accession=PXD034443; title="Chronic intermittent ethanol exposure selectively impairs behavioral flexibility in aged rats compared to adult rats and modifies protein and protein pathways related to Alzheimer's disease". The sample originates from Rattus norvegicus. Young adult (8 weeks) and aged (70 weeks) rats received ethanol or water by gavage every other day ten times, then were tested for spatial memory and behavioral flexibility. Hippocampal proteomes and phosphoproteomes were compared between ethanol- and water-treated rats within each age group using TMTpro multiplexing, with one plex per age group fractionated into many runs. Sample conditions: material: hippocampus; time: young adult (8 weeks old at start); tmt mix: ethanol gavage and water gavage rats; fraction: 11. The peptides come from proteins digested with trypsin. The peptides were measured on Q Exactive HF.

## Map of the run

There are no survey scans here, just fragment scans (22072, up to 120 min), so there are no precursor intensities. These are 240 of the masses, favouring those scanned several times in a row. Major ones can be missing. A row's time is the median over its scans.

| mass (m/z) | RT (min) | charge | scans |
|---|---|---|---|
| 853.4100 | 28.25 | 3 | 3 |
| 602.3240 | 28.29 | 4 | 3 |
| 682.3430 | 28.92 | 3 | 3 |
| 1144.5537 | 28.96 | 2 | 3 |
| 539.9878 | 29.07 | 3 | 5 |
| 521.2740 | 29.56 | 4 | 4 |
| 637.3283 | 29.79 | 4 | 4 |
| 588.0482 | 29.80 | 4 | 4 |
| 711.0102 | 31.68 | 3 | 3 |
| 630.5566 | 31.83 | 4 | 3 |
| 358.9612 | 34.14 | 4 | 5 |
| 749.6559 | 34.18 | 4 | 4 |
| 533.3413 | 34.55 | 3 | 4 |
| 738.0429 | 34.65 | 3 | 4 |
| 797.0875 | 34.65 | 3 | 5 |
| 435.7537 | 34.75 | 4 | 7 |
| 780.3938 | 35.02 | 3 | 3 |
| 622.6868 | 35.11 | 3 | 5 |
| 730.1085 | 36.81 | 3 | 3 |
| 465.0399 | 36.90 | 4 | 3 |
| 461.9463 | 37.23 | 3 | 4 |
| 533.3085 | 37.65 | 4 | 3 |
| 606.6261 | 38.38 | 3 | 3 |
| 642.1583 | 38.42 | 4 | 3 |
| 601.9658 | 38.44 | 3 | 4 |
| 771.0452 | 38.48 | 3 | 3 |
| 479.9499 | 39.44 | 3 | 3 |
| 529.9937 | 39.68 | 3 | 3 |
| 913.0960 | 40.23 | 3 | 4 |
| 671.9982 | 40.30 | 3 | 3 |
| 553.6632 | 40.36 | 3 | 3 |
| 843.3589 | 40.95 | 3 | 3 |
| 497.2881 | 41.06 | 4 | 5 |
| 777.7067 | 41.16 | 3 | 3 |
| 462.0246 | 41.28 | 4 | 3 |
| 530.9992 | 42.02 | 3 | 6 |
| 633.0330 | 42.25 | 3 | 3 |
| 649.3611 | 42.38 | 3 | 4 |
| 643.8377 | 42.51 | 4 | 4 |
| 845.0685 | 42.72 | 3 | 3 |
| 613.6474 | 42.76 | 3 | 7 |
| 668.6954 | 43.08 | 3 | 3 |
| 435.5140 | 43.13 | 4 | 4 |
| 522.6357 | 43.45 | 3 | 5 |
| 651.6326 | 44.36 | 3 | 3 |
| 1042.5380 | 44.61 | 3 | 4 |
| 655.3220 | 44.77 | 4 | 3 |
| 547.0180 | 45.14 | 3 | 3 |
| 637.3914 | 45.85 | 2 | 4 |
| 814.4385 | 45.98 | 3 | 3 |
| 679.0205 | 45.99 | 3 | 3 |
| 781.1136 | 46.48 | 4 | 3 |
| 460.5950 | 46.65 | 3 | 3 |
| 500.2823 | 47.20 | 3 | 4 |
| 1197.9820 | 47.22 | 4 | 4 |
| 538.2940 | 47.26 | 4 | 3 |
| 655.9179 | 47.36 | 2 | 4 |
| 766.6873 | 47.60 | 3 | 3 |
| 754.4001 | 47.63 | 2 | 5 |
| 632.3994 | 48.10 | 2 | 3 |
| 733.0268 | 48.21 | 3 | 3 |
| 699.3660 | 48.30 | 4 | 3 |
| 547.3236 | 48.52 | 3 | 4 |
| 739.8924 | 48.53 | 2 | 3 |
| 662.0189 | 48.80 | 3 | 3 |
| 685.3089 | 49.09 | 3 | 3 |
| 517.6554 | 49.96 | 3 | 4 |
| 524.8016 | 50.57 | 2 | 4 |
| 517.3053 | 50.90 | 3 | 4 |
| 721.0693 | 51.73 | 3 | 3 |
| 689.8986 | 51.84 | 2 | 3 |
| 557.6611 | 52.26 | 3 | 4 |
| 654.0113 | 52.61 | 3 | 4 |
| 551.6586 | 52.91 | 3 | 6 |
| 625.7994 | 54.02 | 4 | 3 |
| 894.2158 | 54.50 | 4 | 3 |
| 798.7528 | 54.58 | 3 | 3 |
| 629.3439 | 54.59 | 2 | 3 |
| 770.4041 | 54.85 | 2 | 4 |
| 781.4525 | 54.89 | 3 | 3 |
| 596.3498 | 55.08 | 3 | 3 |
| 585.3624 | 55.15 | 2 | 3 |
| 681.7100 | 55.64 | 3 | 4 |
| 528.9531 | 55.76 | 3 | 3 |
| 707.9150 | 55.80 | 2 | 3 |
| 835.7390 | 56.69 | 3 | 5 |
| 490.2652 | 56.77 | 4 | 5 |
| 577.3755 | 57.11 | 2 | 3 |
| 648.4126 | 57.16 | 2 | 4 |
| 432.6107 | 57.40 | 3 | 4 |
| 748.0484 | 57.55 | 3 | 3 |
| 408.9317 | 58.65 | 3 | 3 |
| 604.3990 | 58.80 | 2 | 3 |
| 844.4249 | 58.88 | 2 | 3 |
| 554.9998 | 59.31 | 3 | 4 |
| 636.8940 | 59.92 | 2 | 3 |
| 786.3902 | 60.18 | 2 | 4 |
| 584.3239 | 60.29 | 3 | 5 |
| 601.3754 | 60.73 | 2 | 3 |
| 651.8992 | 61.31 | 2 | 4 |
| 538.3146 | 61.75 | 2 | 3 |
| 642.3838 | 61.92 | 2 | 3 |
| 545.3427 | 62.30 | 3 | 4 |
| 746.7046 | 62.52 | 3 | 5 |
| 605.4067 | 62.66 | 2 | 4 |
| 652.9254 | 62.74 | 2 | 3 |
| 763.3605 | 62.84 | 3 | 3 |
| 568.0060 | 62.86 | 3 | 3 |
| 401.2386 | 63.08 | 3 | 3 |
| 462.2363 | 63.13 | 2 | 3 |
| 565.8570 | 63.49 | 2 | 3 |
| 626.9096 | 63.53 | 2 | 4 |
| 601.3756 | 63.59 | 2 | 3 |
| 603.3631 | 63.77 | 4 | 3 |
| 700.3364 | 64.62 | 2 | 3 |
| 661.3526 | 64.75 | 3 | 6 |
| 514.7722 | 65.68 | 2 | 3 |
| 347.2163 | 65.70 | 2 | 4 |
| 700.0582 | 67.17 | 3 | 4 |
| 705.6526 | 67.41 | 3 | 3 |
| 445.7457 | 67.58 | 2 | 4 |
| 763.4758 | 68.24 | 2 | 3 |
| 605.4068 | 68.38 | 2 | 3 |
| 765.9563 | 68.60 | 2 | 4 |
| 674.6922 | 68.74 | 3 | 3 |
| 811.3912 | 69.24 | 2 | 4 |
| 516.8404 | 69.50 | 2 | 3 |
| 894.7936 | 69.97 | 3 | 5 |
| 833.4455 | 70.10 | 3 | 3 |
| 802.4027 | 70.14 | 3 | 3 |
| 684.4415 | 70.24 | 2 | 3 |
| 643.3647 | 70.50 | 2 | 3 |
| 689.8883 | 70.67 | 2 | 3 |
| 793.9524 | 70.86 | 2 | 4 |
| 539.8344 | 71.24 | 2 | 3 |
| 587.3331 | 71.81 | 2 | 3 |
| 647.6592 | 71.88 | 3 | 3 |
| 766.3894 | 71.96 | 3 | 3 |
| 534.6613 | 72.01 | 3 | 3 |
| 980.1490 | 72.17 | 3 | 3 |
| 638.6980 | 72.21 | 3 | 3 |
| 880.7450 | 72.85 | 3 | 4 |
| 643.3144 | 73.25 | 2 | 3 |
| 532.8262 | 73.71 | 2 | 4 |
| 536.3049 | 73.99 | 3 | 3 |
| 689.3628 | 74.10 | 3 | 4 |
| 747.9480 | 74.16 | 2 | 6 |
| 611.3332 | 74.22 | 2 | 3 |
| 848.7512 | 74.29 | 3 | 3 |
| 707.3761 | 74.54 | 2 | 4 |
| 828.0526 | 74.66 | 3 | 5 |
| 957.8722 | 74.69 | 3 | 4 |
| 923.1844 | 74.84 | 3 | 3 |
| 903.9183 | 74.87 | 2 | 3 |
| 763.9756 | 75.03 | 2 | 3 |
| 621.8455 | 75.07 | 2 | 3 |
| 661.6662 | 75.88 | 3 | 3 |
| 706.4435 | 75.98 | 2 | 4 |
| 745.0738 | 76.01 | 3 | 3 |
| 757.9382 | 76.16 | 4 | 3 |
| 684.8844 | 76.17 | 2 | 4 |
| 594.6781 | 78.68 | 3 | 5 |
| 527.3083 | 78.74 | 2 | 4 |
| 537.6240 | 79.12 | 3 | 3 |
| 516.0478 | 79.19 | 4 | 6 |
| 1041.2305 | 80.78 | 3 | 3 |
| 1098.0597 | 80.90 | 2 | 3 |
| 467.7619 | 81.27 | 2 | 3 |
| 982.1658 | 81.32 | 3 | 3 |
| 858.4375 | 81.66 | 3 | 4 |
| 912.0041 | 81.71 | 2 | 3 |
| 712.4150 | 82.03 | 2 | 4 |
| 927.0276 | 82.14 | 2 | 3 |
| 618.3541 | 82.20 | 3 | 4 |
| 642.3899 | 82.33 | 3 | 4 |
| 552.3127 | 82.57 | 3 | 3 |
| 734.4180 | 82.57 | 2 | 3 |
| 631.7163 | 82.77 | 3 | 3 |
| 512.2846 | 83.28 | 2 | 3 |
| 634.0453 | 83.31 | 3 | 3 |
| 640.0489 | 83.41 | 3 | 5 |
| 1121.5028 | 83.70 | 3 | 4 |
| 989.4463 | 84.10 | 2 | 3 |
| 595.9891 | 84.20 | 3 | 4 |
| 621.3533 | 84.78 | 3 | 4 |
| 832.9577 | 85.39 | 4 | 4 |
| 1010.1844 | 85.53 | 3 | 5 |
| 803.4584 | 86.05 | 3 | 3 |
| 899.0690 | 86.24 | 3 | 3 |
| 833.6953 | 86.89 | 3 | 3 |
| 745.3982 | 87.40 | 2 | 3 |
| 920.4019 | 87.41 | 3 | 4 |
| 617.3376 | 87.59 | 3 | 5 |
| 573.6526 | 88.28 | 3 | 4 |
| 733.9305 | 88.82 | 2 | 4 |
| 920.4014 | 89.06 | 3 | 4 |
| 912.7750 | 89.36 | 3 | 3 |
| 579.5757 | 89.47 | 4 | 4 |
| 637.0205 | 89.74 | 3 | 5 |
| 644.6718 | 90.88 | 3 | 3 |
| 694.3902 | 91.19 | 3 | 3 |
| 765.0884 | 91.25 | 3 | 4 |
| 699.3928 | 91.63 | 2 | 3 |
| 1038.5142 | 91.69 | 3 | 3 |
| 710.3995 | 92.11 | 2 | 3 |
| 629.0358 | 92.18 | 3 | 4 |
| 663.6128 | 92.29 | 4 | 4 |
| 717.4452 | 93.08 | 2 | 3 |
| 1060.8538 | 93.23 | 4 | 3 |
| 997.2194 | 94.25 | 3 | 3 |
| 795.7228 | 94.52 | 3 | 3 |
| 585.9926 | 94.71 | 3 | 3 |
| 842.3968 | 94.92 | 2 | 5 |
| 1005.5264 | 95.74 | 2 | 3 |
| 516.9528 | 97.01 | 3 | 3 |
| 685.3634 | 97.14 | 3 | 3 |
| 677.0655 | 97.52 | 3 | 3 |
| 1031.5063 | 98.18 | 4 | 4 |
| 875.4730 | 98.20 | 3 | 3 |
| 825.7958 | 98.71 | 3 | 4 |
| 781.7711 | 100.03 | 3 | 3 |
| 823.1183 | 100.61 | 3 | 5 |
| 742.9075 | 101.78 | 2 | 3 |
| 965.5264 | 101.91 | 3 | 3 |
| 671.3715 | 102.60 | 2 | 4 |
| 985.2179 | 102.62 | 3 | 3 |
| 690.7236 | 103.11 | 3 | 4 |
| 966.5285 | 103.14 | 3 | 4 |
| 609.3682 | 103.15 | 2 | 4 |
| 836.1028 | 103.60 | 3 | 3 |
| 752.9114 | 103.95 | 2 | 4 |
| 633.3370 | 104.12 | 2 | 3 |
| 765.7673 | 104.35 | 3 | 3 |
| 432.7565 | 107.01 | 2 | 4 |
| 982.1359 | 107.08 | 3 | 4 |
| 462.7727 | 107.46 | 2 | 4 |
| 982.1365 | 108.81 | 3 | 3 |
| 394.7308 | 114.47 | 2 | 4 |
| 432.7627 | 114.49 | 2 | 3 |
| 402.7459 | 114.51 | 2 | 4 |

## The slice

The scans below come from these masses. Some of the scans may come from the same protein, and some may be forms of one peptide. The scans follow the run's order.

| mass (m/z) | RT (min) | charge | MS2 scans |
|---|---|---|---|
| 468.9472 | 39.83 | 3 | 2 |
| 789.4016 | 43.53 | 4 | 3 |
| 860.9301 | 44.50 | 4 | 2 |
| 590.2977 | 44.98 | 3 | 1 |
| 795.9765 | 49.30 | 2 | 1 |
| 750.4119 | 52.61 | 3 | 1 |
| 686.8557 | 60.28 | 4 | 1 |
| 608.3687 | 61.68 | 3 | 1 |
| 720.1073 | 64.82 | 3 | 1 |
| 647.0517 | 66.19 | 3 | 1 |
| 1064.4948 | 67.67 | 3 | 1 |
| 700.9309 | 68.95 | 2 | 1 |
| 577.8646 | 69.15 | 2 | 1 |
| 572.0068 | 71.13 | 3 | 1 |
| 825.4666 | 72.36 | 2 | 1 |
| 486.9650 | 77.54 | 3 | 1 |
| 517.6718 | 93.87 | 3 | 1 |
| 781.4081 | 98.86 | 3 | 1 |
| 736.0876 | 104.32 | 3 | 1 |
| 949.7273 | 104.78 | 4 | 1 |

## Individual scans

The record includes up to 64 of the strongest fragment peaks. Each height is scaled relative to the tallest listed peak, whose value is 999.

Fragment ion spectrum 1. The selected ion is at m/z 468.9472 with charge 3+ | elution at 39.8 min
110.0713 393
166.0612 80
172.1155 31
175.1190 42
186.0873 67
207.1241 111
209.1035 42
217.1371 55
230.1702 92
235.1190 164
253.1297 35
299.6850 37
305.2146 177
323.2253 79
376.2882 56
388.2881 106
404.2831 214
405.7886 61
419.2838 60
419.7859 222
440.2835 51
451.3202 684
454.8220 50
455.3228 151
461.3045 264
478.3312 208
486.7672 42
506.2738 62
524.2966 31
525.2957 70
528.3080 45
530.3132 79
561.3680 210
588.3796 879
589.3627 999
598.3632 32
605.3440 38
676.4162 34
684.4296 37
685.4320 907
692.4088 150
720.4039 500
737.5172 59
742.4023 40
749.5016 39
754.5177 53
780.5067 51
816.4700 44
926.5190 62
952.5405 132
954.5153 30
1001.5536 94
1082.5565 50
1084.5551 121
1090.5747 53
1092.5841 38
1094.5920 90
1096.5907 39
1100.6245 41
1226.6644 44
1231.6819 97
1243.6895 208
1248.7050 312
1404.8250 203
Putative peptide: [+304.2071]-VGQMPHK[+304.2071]
Probability correct: 99%
Other possibilities: -
Marked peaks:
* 451.32 = y1
* 588.38 = y2
* 685.43 = y3
* 816.47 = y4
* 1001.55 = y6
* 404.28 = b1
* 461.30 = b2
* 589.36 = b3
* 720.40 = b4
* 954.52 = b6
* 376.29 = a1
* 561.37 = a3
* 692.41 = a4
* 926.52 = a6
* 1404.83 = precursor
* 186.09 = internal-GQ
* 207.12 = internal-PH-CO
* 235.12 = internal-PH
* 110.07 = H immonium
* 305.21 = cleaved tag

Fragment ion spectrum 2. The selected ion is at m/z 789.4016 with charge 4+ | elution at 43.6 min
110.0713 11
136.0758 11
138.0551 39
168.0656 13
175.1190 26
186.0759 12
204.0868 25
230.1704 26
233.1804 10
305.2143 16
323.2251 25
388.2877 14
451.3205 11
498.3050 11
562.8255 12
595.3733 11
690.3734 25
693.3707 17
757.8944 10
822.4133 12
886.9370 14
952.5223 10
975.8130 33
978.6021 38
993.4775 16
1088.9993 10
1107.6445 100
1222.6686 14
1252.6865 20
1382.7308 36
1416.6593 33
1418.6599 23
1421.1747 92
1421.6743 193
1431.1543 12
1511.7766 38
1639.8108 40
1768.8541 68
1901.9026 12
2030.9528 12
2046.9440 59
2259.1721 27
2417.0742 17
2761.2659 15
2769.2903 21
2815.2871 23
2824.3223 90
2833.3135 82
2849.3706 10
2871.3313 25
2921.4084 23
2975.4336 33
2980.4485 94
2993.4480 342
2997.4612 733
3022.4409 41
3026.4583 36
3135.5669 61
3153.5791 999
Putative peptide: [+304.2071]-K[+304.2071]EEEEEEEEYDEGSNLK[+304.2071]R
Probability correct: 90%
Other possibilities: -
Marked peaks:
* 175.12 = y1
* 978.60 = y6
* 1107.64 = y7
* 1222.67 = y8
* 693.37 = y9++
* 757.89 = y10++
* 822.41 = y11++
* 886.94 = y12++
* 1901.90 = y13
* 2030.95 = y14
* 498.31 = b3++
* 562.83 = b4++
* 1382.73 = b6
* 1511.78 = b7
* 1089.00 = b12++
* 2417.07 = b15-H2O
* 136.08 = Y immonium
* 305.21 = cleaved tag

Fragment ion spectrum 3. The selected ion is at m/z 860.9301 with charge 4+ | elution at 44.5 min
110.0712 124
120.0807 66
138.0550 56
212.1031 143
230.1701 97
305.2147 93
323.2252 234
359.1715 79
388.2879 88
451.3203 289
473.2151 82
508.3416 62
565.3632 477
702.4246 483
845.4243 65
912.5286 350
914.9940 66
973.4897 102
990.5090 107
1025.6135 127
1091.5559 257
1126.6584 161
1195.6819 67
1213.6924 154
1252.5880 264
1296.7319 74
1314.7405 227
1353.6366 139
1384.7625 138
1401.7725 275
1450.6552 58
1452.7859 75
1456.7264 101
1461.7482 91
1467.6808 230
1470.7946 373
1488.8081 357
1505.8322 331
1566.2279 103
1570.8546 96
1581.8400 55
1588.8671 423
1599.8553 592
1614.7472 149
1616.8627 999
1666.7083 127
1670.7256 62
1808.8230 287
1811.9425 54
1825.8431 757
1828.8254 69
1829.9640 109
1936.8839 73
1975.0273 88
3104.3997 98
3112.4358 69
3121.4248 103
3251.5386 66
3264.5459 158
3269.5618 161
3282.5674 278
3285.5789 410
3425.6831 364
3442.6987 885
Putative peptide: unknown

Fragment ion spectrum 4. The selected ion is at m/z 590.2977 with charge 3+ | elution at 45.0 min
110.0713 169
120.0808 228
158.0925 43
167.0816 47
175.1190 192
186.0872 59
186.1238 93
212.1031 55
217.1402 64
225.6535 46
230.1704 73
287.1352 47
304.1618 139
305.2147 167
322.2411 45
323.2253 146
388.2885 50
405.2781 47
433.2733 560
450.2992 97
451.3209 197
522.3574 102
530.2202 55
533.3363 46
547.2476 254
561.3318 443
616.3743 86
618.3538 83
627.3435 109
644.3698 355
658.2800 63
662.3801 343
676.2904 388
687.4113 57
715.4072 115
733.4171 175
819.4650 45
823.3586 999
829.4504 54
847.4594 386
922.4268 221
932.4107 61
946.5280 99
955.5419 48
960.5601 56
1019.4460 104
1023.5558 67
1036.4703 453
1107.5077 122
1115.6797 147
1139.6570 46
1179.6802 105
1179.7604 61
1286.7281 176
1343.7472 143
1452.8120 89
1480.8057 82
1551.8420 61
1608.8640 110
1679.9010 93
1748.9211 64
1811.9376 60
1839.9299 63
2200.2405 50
Putative peptide: [+304.2071]-QQTANVFENEER
Probability correct: 99%
Other possibilities: -
Marked peaks:
* 175.12 = y1
* 304.16 = y2
* 547.25 = y4
* 676.29 = y5
* 823.36 = y6
* 922.43 = y7
* 1036.47 = y8
* 1107.51 = y9
* 433.27 = b1
* 561.33 = b2
* 662.38 = b3
* 733.42 = b4
* 847.46 = b5
* 946.53 = b6
* 158.09 = y1-NH3
* 287.14 = y2-NH3
* 530.22 = y4-NH3
* 658.28 = y5-H2O
* 1019.45 = y8-NH3
* 644.37 = b3-H2O
* 715.41 = b4-H2O
* 829.45 = b5-H2O
* 405.28 = a1
* 533.34 = a2
* 819.47 = a5
* 186.09 = internal-AN
* 120.08 = F immonium
* 305.21 = cleaved tag

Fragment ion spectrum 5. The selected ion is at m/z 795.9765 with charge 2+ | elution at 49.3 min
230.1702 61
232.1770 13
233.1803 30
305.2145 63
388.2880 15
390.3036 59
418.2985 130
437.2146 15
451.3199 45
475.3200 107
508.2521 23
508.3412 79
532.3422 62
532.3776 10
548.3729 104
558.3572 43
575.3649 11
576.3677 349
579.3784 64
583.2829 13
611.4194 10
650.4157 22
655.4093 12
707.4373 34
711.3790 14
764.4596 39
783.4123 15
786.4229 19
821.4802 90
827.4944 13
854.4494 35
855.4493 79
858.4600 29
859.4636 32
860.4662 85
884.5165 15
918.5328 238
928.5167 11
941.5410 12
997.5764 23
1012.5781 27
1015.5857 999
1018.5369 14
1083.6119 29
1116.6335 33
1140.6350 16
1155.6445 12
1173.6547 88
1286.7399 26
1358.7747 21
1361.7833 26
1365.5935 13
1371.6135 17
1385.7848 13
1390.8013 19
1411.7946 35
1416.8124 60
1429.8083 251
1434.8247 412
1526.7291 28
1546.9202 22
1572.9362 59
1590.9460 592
Putative peptide: [+304.2071]-LGTPPGGGAAGK[+304.2071]
Probability correct: 99%
Other possibilities: -
Marked peaks:
* 451.32 = y1
* 508.34 = y2
* 579.38 = y3
* 650.42 = y4
* 707.44 = y5
* 764.46 = y6
* 821.48 = y7
* 918.53 = y8
* 1015.59 = y9
* 1116.63 = y10
* 1173.65 = y11
* 418.30 = b1
* 475.32 = b2
* 576.37 = b3
* 827.49 = b6
* 884.52 = b7
* 941.54 = b8
* 1012.58 = b9
* 1083.61 = b10
* 1140.64 = b11
* 1155.64 = y11-H2O
* 558.36 = b3-H2O
* 655.41 = b4-H2O
* 390.30 = a1
* 548.37 = a3
* 1590.95 = precursor
* 437.21 = internal-PPGGGA
* 305.21 = cleaved tag

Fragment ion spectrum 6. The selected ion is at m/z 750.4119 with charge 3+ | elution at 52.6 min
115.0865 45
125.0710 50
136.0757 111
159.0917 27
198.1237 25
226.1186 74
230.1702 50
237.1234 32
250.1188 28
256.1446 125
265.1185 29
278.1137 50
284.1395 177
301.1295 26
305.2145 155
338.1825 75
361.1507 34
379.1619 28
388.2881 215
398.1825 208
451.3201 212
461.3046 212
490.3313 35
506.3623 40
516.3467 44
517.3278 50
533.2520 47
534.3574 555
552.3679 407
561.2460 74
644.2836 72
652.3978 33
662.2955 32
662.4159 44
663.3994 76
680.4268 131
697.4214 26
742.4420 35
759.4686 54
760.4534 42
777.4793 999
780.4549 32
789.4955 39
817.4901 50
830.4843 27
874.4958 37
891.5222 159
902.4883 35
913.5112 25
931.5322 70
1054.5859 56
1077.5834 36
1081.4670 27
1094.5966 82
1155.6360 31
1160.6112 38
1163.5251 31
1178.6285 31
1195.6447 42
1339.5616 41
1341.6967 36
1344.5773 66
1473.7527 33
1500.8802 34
Putative peptide: TK[+304.2071]PWNYTYNPQTK[+304.2071]
Probability correct: 99%
Other possibilities: -
Marked peaks:
* 451.32 = y1
* 552.37 = y2
* 680.43 = y3
* 777.48 = y4
* 891.52 = y5
* 1054.59 = y6
* 1155.64 = y7
* 534.36 = b2
* 817.49 = b4
* 931.53 = b5
* 1094.60 = b6
* 1195.64 = b7
* 662.42 = y3-H2O
* 663.40 = y3-NH3
* 759.47 = y4-H2O
* 760.45 = y4-NH3
* 874.50 = y5-NH3
* 516.35 = b2-H2O
* 517.33 = b2-NH3
* 506.36 = a2
* 789.50 = a4
* 198.12 = internal-PQ-CO
* 226.12 = internal-PQ
* 237.12 = internal-YT-CO
* 250.12 = internal-NY-CO
* 256.14 = internal-PW-CO
* 265.12 = internal-YT
* 278.11 = internal-NY
* 284.14 = internal-PW
* 301.13 = internal-WN
* 361.15 = internal-NYT-H2O
* 379.16 = internal-NYT
* 398.18 = internal-PWN
* 561.25 = internal-PWNY
* 662.30 = internal-PWNYT
* 830.48 = internal-K[+304.2071]PWN
* 136.08 = Y immonium
* 159.09 = W immonium
* 305.21 = cleaved tag

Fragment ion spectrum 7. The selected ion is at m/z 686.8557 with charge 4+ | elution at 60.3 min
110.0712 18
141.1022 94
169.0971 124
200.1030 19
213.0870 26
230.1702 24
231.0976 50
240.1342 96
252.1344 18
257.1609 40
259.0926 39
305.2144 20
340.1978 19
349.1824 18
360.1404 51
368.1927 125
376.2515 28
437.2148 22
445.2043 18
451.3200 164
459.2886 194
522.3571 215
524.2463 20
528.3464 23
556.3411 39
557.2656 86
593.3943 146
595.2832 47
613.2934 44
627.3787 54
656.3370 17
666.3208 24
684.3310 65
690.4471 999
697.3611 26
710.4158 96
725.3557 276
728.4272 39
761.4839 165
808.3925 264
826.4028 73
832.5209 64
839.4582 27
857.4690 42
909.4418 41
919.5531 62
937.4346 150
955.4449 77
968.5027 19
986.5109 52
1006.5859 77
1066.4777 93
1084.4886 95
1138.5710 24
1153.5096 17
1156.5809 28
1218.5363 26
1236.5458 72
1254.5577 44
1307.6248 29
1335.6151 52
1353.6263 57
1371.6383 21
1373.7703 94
Putative peptide: [+304.2071]-AT[+79.9663]PATEESTVPAAQSSAAPAAK[+304.2071]
Probability correct: 99%
Other possibilities: -
Marked peaks:
* 451.32 = y1
* 522.36 = y2
* 593.39 = y3
* 690.45 = y4
* 761.48 = y5
* 832.52 = y6
* 919.55 = y7
* 1006.59 = y8
* 1373.77 = y12
* 376.25 = b1
* 557.27 = b2
* 725.36 = b4
* 826.40 = b5
* 955.44 = b6
* 1084.49 = b7
* 1371.64 = b10
* 459.29 = b2-H3PO4
* 556.34 = b3-H3PO4
* 627.38 = b4-H3PO4
* 728.43 = b5-H3PO4
* 808.39 = b5-H2O
* 857.47 = b6-H3PO4
* 937.43 = b6-H2O
* 986.51 = b7-H3PO4
* 1066.48 = b7-H2O
* 1153.51 = b8-H2O
* 1254.56 = b9-H2O
* 1353.63 = b10-H2O
* 697.36 = a4
* 141.10 = internal-PA-CO
* 169.10 = internal-PA
* 200.10 = internal-AQ
* 213.09 = internal-TE-H2O
* 231.10 = internal-TE
* 240.13 = internal-PAA
* 259.09 = internal-EE
* 360.14 = internal-TEE
* 368.19 = internal-PAAQ
* 305.21 = cleaved tag

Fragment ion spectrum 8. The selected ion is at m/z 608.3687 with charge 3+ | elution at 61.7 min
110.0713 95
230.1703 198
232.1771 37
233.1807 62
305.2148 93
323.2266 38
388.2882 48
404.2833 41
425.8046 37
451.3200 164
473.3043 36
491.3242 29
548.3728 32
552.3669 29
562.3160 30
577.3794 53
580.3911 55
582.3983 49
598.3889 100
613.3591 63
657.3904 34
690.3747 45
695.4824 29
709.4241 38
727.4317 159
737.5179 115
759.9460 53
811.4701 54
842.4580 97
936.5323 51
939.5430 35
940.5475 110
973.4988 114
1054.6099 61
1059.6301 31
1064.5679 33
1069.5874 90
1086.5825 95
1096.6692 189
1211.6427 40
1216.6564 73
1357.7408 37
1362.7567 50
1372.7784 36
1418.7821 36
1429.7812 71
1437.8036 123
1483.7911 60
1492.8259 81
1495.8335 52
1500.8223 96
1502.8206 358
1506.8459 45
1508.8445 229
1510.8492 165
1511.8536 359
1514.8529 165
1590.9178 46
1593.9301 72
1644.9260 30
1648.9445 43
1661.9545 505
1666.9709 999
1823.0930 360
Putative peptide: [+304.2071]-K[+304.2071]IMDEFK[+304.2071]
Probability correct: 99%
Other possibilities: -
Marked peaks:
* 451.32 = y1
* 598.39 = y2
* 727.43 = y3
* 842.46 = y4
* 973.50 = y5
* 1086.58 = y6
* 737.52 = b1
* 425.80 = b2++
* 491.32 = b3++
* 1096.67 = b4
* 613.36 = b5++
* 1372.78 = b6
* 709.42 = y3-H2O
* 1823.09 = precursor
* 305.21 = cleaved tag

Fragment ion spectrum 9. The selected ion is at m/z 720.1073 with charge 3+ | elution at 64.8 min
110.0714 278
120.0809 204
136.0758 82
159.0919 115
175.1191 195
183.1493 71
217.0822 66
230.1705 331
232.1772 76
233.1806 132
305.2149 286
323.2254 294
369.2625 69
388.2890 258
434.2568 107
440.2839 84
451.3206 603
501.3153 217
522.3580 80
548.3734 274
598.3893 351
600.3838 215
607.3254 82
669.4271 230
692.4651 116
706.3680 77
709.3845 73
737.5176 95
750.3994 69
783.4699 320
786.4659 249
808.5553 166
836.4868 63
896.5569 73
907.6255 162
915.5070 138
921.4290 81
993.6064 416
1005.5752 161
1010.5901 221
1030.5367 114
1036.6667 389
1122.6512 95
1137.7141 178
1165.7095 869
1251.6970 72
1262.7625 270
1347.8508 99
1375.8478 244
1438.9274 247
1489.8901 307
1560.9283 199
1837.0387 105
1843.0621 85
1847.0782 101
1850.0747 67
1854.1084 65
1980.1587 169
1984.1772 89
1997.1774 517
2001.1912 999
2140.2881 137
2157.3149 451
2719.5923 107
Putative peptide: [+304.2071]-K[+304.2071]AVEEPLNAFK[+304.2071]
Probability correct: 99%
Other possibilities: -
Marked peaks:
* 451.32 = y1
* 598.39 = y2
* 669.43 = y3
* 783.47 = y4
* 896.56 = y5
* 993.61 = y6
* 1122.65 = y7
* 1251.70 = y8
* 737.52 = b1
* 369.26 = b1++
* 808.56 = b2
* 907.63 = b3
* 1036.67 = b4
* 1165.71 = b5
* 1262.76 = b6
* 1375.85 = b7
* 1489.89 = b8
* 1560.93 = b9
* 1137.71 = a5
* 1347.85 = a7
* 120.08 = F immonium
* 305.21 = cleaved tag

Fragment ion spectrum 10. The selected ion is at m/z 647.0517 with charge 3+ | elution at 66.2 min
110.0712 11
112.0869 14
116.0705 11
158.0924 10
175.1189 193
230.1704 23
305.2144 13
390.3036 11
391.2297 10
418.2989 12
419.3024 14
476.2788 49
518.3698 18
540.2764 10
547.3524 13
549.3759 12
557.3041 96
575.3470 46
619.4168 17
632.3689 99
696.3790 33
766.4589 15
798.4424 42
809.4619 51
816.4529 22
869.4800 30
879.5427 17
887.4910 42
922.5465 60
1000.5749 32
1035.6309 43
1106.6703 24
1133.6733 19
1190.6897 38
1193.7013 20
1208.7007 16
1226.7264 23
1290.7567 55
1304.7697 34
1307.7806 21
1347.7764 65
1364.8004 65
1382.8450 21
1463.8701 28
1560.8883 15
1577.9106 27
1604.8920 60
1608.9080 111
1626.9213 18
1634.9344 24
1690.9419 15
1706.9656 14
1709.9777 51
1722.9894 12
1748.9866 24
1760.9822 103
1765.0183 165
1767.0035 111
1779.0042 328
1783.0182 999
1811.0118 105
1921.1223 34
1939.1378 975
Putative peptide: [+304.2071]-GNVGPSALLIRPGIDR
Probability correct: 99%
Other possibilities: -
Marked peaks:
* 175.12 = y1
* 557.30 = y5
* 1307.78 = y12
* 1364.80 = y13
* 1463.87 = y14
* 1577.91 = y15
* 476.28 = b2
* 575.35 = b3
* 632.37 = b4
* 816.45 = b6
* 887.49 = b7
* 1000.57 = b8
* 1382.85 = b11
* 1765.02 = b15
* 158.09 = y1-NH3
* 540.28 = y5-NH3
* 696.38 = y6-NH3
* 809.46 = y7-NH3
* 922.55 = y8-NH3
* 1035.63 = y9-NH3
* 1106.67 = y10-NH3
* 1193.70 = y11-NH3
* 1290.76 = y12-NH3
* 1347.78 = y13-NH3
* 1560.89 = y15-NH3
* 798.44 = b6-H2O
* 869.48 = b7-H2O
* 547.35 = a3
* 1939.14 = precursor
* 112.09 = R-NH3 immonium
* 305.21 = cleaved tag

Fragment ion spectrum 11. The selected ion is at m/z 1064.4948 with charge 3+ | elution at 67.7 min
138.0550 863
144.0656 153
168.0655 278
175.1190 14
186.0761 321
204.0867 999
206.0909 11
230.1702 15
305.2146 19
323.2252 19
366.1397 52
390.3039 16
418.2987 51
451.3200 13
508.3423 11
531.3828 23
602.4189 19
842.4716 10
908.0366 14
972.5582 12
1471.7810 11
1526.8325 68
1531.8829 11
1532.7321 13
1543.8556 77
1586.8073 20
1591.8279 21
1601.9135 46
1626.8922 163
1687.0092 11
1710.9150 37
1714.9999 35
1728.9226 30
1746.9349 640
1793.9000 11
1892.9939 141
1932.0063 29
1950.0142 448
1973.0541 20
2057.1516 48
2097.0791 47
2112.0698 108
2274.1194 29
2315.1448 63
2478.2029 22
Putative peptide: [+304.2071]-IIAFN[+1647.6132]NSGTFR
Probability correct: 90%
Other possibilities: -
Marked peaks:
* 175.12 = y1
* 418.30 = b1
* 531.38 = b2
* 602.42 = b3
* 390.30 = a1
* 138.06 = HexNAc fragment oxonium
* 144.07 = HexNAc fragment oxonium
* 168.07 = HexNAc-2H2O oxonium
* 186.08 = HexNAc-H2O oxonium
* 204.09 = HexNAc oxonium
* 366.14 = HexHexNAc oxonium
* 1543.86 = Y0
* 1746.93 = Y1
* 1892.99 = Y1+Fuc
* 1950.01 = Y2
* 2112.07 = Y3
* 2274.12 = Y4
* 305.21 = cleaved tag

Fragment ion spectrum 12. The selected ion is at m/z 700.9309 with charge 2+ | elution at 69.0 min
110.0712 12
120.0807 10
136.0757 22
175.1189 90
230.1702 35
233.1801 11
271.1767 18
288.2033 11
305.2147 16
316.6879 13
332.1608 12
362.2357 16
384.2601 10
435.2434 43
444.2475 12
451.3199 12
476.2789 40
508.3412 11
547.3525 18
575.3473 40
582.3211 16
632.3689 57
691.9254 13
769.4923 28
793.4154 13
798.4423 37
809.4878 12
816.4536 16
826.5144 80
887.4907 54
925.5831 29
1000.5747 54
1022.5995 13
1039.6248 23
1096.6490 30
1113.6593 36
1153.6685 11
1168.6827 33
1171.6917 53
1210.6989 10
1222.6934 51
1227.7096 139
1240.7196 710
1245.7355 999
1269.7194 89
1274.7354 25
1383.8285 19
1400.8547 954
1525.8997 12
Compared with scan 10, the neutral mass is about 538.29 Da lighter. Shared peaks include that scan's b2, b3, b4, b6, b7, b8 and y1. Moved by the same mass: scan 10's y12 to 769.49 (y7 here), y13 to 826.51 (y8 here), y14 to 925.58 (y9 here), y15 to 1039.62 (y10 here).
Putative peptide: [+304.2071]-GNVGPSALLIR
Probability correct: 99%
Other possibilities: -
Marked peaks:
* 175.12 = y1
* 288.20 = y2
* 769.49 = y7
* 826.51 = y8
* 925.58 = y9
* 1039.62 = y10
* 362.24 = b1
* 476.28 = b2
* 575.35 = b3
* 632.37 = b4
* 816.45 = b6
* 887.49 = b7
* 1000.57 = b8
* 1113.66 = b9
* 271.18 = y2-NH3
* 384.26 = y3-NH3
* 809.49 = y8-NH3
* 1022.60 = y10-NH3
* 798.44 = b6-H2O
* 547.35 = a3
* 691.93 = precursor-H2O++
* 1400.85 = precursor
* 305.21 = cleaved tag

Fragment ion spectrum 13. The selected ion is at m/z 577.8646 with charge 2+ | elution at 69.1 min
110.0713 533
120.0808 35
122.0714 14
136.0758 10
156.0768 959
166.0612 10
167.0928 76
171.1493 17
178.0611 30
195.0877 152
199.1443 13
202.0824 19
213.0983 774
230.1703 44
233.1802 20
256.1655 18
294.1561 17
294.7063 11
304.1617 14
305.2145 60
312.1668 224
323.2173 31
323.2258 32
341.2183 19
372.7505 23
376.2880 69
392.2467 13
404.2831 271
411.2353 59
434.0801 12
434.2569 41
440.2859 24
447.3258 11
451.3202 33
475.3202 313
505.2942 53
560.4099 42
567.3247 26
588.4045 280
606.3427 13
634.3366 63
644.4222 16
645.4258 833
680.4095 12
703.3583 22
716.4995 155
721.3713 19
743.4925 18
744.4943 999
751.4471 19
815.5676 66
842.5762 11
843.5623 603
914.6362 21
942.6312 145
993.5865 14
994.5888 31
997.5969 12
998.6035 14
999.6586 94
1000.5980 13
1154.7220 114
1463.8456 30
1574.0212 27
Putative peptide: [+304.2071]-VAIGVVVGH
Probability correct: 99%
Other possibilities: -
Marked peaks:
* 156.08 = y1
* 213.10 = y2
* 312.17 = y3
* 411.24 = y4
* 567.32 = y6
* 680.41 = y7
* 751.45 = y8
* 404.28 = b1
* 475.32 = b2
* 588.40 = b3
* 645.43 = b4
* 744.49 = b5
* 843.56 = b6
* 942.63 = b7
* 999.66 = b8
* 195.09 = y2-H2O
* 294.16 = y3-H2O
* 376.29 = a1
* 447.33 = a2
* 560.41 = a3
* 716.50 = a5
* 815.57 = a6
* 914.64 = a7
* 1154.72 = precursor
* 171.15 = internal-VV-CO
* 199.14 = internal-VV
* 256.17 = internal-GVV
* 341.22 = internal-AIGV
* 110.07 = H immonium
* 305.21 = cleaved tag

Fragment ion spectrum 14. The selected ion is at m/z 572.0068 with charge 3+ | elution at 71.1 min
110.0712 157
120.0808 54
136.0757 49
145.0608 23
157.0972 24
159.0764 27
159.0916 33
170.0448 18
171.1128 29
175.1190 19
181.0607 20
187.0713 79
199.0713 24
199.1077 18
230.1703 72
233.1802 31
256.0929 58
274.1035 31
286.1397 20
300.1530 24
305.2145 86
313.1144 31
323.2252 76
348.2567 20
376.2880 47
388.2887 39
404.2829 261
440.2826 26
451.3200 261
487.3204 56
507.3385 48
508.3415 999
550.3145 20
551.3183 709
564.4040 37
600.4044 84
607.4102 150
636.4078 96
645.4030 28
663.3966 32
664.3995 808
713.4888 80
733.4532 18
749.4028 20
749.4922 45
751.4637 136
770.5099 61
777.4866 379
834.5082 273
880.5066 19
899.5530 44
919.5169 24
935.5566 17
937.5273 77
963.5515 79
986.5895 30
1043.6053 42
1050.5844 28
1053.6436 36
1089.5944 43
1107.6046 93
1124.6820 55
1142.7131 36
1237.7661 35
Putative peptide: [+304.2071]-VM[+15.9949]LLGESGVGK[+304.2071]
Probability correct: 98%
Other possibilities: -
Marked peaks:
* 451.32 = y1
* 508.34 = y2
* 607.41 = y3
* 751.46 = y5
* 880.51 = y6
* 937.53 = y7
* 404.28 = b1
* 551.32 = b2
* 664.40 = b3
* 777.49 = b4
* 834.51 = b5
* 963.55 = b6
* 1050.58 = b7
* 1107.60 = b8
* 733.45 = y5-H2O
* 919.52 = y7-H2O
* 487.32 = b2-CH4SO
* 600.40 = b3-CH4SO
* 713.49 = b4-CH4SO
* 770.51 = b5-CH4SO
* 899.55 = b6-CH4SO
* 986.59 = b7-CH4SO
* 1043.61 = b8-CH4SO
* 1089.59 = b8-H2O
* 376.29 = a1
* 636.41 = a3
* 749.49 = a4
* 935.56 = a6
* 145.06 = internal-SG
* 157.10 = internal-GV
* 159.08 = internal-GE-CO
* 171.11 = internal-LG
* 187.07 = internal-GE
* 256.09 = internal-GES-H2O
* 274.10 = internal-GES
* 300.15 = internal-LGE
* 305.21 = cleaved tag

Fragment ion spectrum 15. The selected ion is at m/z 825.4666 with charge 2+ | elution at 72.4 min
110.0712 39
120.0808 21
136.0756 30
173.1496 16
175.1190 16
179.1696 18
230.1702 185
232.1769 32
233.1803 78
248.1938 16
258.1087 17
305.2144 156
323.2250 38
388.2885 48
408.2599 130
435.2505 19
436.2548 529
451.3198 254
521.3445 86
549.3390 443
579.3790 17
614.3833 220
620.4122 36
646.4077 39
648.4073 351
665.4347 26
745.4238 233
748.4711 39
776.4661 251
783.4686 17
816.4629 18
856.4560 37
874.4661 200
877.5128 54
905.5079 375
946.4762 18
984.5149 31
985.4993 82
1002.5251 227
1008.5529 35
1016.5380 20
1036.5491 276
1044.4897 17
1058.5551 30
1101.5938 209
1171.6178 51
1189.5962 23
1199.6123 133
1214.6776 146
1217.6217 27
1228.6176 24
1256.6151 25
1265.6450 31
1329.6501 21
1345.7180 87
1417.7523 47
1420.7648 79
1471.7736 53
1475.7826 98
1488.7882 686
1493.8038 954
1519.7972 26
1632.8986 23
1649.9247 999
Putative peptide: [+304.2071]-MIVQEMYK[+304.2071]
Probability correct: 99%
Other possibilities: -
Marked peaks:
* 451.32 = y1
* 614.38 = y2
* 745.42 = y3
* 874.47 = y4
* 1002.53 = y5
* 1101.59 = y6
* 1214.68 = y7
* 436.25 = b1
* 549.34 = b2
* 648.41 = b3
* 776.47 = b4
* 905.51 = b5
* 1036.55 = b6
* 1199.61 = b7
* 856.46 = y4-H2O
* 984.51 = y5-H2O
* 985.50 = y5-NH3
* 408.26 = a1
* 521.34 = a2
* 620.41 = a3
* 748.47 = a4
* 877.51 = a5
* 1008.55 = a6
* 1171.62 = a7
* 816.46 = precursor-H2O++
* 1649.92 = precursor
* 258.11 = internal-QE
* 136.08 = Y immonium
* 305.21 = cleaved tag

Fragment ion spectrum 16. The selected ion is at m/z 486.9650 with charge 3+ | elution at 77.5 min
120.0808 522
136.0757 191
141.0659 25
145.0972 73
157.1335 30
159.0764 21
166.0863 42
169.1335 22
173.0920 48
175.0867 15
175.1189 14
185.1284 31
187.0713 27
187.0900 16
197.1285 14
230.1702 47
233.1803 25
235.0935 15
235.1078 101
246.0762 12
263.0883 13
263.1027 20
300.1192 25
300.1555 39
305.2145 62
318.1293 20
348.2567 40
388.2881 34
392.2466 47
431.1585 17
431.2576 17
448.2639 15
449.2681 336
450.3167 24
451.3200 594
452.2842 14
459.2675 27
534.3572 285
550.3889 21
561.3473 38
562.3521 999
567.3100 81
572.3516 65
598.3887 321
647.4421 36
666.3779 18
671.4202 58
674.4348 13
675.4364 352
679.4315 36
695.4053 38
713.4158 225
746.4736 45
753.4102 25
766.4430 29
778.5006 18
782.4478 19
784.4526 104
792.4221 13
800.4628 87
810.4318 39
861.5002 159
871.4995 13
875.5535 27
Putative peptide: no reliable match

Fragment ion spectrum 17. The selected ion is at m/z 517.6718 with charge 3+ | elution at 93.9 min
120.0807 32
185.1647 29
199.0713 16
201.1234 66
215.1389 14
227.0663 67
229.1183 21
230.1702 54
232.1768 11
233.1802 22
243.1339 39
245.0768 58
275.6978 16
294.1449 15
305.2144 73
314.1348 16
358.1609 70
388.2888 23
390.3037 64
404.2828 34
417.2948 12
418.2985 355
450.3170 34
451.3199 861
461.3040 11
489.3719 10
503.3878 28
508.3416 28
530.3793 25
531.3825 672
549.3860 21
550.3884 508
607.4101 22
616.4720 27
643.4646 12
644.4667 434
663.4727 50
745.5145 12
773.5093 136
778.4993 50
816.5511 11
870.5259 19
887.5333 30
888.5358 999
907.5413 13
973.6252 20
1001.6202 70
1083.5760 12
Putative peptide: [+304.2071]-LLLEDLVK[+304.2071]
Probability correct: 99%
Other possibilities: -
Marked peaks:
* 451.32 = y1
* 550.39 = y2
* 275.70 = y2++
* 663.47 = y3
* 778.50 = y4
* 907.54 = y5
* 418.30 = b1
* 531.38 = b2
* 644.47 = b3
* 773.51 = b4
* 888.54 = b5
* 1001.62 = b6
* 870.53 = b5-H2O
* 390.30 = a1
* 503.39 = a2
* 616.47 = a3
* 745.51 = a4
* 973.63 = a6
* 201.12 = internal-DL-CO
* 215.14 = internal-LE-CO
* 227.07 = internal-ED-H2O
* 229.12 = internal-DL
* 243.13 = internal-LE
* 245.08 = internal-ED
* 358.16 = internal-LED
* 305.21 = cleaved tag

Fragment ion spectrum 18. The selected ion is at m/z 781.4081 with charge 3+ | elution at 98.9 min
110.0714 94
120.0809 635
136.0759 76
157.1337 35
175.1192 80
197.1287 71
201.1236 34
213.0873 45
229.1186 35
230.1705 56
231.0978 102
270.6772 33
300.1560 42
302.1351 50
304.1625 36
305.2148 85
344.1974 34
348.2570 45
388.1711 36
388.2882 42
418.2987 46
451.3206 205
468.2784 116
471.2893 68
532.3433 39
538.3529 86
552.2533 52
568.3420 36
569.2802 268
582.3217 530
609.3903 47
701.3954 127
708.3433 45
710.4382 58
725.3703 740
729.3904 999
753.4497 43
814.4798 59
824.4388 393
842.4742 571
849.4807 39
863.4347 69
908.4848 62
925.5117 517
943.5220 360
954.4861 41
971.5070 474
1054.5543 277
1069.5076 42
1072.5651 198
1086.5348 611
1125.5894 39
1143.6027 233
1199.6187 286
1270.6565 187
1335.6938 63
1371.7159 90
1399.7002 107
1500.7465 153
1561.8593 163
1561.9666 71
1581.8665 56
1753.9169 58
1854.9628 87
Putative peptide: [+304.2071]-YNFLTEALDFVGVHQER
Probability correct: 99%
Other possibilities: -
Marked peaks:
* 175.12 = y1
* 304.16 = y2
* 569.28 = y4
* 725.37 = y6
* 824.44 = y7
* 971.51 = y8
* 1086.53 = y9
* 1199.62 = y10
* 1270.66 = y11
* 1399.70 = y12
* 1500.75 = y13
* 468.28 = b1
* 582.32 = b2
* 729.39 = b3
* 842.47 = b4
* 943.52 = b5
* 1072.57 = b6
* 1143.60 = b7
* 1371.72 = b9
* 552.25 = y4-NH3
* 708.34 = y6-NH3
* 954.49 = y8-NH3
* 1069.51 = y9-NH3
* 925.51 = b5-H2O
* 1054.55 = b6-H2O
* 1125.59 = b7-H2O
* 701.40 = a3
* 814.48 = a4
* 201.12 = internal-LD-CO
* 213.09 = internal-TE-H2O
* 229.12 = internal-LD
* 231.10 = internal-TE
* 300.16 = internal-ALD
* 302.14 = internal-TEA
* 110.07 = H immonium
* 120.08 = F immonium
* 136.08 = Y immonium
* 305.21 = cleaved tag

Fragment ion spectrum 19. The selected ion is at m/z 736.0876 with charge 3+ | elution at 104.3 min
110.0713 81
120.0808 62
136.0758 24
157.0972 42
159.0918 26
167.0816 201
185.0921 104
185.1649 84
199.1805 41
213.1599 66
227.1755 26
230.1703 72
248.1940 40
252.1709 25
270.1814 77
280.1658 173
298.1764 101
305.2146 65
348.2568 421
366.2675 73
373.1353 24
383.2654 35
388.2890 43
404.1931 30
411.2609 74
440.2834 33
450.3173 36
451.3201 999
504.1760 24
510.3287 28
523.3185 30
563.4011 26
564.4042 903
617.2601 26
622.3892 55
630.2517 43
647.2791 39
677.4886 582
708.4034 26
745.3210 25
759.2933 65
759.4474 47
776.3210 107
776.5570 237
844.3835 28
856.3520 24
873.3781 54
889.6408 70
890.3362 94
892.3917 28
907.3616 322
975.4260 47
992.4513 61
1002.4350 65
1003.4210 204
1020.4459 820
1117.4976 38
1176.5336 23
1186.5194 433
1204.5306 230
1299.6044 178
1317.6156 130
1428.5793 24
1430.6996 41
Putative peptide: FGAQNEEMLPSILVLLK[+304.2071]
Probability correct: 99%
Other possibilities: -
Marked peaks:
* 451.32 = y1
* 564.40 = y2
* 677.49 = y3
* 776.56 = y4
* 889.64 = y5
* 404.19 = b4
* 647.28 = b6
* 776.32 = b7
* 907.36 = b8
* 1020.45 = b9
* 1117.50 = b10
* 1204.53 = b11
* 1317.62 = b12
* 1430.70 = b13
* 630.25 = b6-NH3
* 759.29 = b7-NH3
* 890.34 = b8-NH3
* 1002.44 = b9-H2O
* 1003.42 = b9-NH3
* 1186.52 = b11-H2O
* 1299.60 = b12-H2O
* 992.45 = a9
* 1176.53 = a11
* 157.10 = internal-PS-CO
* 167.08 = internal-PS-H2O
* 185.09 = internal-PS
* 185.16 = internal-LV-CO
* 199.18 = internal-IL-CO
* 213.16 = internal-LV
* 227.18 = internal-IL
* 280.17 = internal-LPS-H2O
* 298.18 = internal-LPS
* 373.14 = internal-NEE
* 411.26 = internal-LPSI
* 504.18 = internal-NEEM
* 510.33 = internal-PSILV
* 120.08 = F immonium
* 305.21 = cleaved tag

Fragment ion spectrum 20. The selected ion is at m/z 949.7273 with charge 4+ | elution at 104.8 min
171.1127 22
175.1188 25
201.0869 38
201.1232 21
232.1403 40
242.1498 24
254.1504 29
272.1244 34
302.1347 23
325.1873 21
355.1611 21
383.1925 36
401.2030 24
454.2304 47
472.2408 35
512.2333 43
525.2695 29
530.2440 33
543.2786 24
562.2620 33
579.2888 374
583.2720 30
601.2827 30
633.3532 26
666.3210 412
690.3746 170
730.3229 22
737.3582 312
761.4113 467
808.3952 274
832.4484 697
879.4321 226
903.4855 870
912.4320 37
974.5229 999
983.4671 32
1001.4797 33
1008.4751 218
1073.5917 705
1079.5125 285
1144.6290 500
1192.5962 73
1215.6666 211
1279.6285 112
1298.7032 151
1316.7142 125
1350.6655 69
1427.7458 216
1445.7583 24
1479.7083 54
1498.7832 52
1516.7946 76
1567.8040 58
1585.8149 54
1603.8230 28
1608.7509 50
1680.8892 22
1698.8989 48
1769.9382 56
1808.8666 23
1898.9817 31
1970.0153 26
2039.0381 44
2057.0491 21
Putative peptide: [+304.2071]-AEAGGAAAAVAATEASLAEASLEEASLAEAAASPSYGR
Probability correct: 99%
Other possibilities: -
Marked peaks:
* 175.12 = y1
* 232.14 = y2
* 579.29 = y5
* 666.32 = y6
* 737.36 = y7
* 808.40 = y8
* 879.43 = y9
* 1008.48 = y10
* 1079.51 = y11
* 1192.60 = y12
* 1279.63 = y13
* 1350.67 = y14
* 1479.71 = y15
* 1608.75 = y16
* 1808.87 = y18
* 633.35 = b4
* 690.37 = b5
* 761.41 = b6
* 832.45 = b7
* 903.49 = b8
* 974.52 = b9
* 1073.59 = b10
* 1144.63 = b11
* 1215.67 = b12
* 1316.71 = b13
* 1445.76 = b14
* 1516.79 = b15
* 1603.82 = b16
* 562.26 = y5-NH3
* 1298.70 = b13-H2O
* 1427.75 = b14-H2O
* 1498.78 = b15-H2O
* 1585.81 = b16-H2O
* 1698.90 = b17-H2O
* 1769.94 = b18-H2O
* 1898.98 = b19-H2O
* 1970.02 = b20-H2O
* 2057.05 = b21-H2O
* 171.11 = internal-AV
* 201.09 = internal-EA
* 201.12 = internal-SL
* 242.15 = internal-AAV
* 272.12 = internal-AEA
* 302.13 = internal-ATE
* 401.20 = internal-EASL

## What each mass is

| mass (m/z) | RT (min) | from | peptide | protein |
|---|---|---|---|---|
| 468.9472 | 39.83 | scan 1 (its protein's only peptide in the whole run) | [+304.2071]-VGQMPHK[+304.2071] | Tmem143 (rests on one peptide) |
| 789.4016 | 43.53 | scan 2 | [+304.2071]-K[+304.2071]EEEEEEEEYDEGSNLK[+304.2071]R | Mlec |
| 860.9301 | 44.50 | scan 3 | unlabelled | - |
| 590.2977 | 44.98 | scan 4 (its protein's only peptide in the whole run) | [+304.2071]-QQTANVFENEER | Napg (rests on one peptide) |
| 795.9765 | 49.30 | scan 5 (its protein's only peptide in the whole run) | [+304.2071]-LGTPPGGGAAGK[+304.2071] | Hcn1 (rests on one peptide) |
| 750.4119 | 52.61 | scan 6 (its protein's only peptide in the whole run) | TK[+304.2071]PWNYTYNPQTK[+304.2071] | Gyg1 (rests on one peptide) |
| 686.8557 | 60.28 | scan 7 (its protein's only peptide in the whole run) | [+304.2071]-AT[+79.9663]PATEESTVPAAQSSAAPAAK[+304.2071] | Camkv (rests on one peptide) |
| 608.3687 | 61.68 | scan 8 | [+304.2071]-K[+304.2071]IMDEFK[+304.2071] | Hdlbp |
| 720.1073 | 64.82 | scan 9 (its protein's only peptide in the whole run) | [+304.2071]-K[+304.2071]AVEEPLNAFK[+304.2071] | Cd47 (or a close relative) (rests on one peptide) |
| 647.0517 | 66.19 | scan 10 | [+304.2071]-GNVGPSALLIRPGIDR | Cttnbp2 |
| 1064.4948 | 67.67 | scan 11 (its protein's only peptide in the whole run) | [+304.2071]-IIAFN[+1647.6132]NSGTFR | Chl1 (rests on one peptide) |
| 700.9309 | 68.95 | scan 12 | [+304.2071]-GNVGPSALLIR | Cttnbp2 |
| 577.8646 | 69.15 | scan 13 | [+304.2071]-VAIGVVVGH | Nckipsd |
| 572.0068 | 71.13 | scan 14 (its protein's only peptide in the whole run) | [+304.2071]-VM[+15.9949]LLGESGVGK[+304.2071] | Rem2 (rests on one peptide) |
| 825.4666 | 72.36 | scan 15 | [+304.2071]-MIVQEMYK[+304.2071] | Nckipsd |
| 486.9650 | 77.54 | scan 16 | unlabelled | - |
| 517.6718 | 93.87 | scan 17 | [+304.2071]-LLLEDLVK[+304.2071] | Acaca |
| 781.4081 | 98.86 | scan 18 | [+304.2071]-YNFLTEALDFVGVHQER | Nup188 |
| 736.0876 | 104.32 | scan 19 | FGAQNEEMLPSILVLLK[+304.2071] | Copg1 |
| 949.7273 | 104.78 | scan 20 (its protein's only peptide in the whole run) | [+304.2071]-AEAGGAAAAVAATEASLAEASLEEASLAEAAASPSYGR | Pabpc1l2b (rests on one peptide) |

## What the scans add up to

- Scans 10 and 12: 2 peptides of Cortactin-binding protein 2 (Cttnbp2, Q2IBD4). These scans cover residues 342-357 of its 1649 residues.
- Scans 13 and 15: 2 peptides of NCK interacting protein with SH3 domain (Nckipsd, D3ZWX4). These scans cover residues 382-390 and 754-761 of its 771 residues.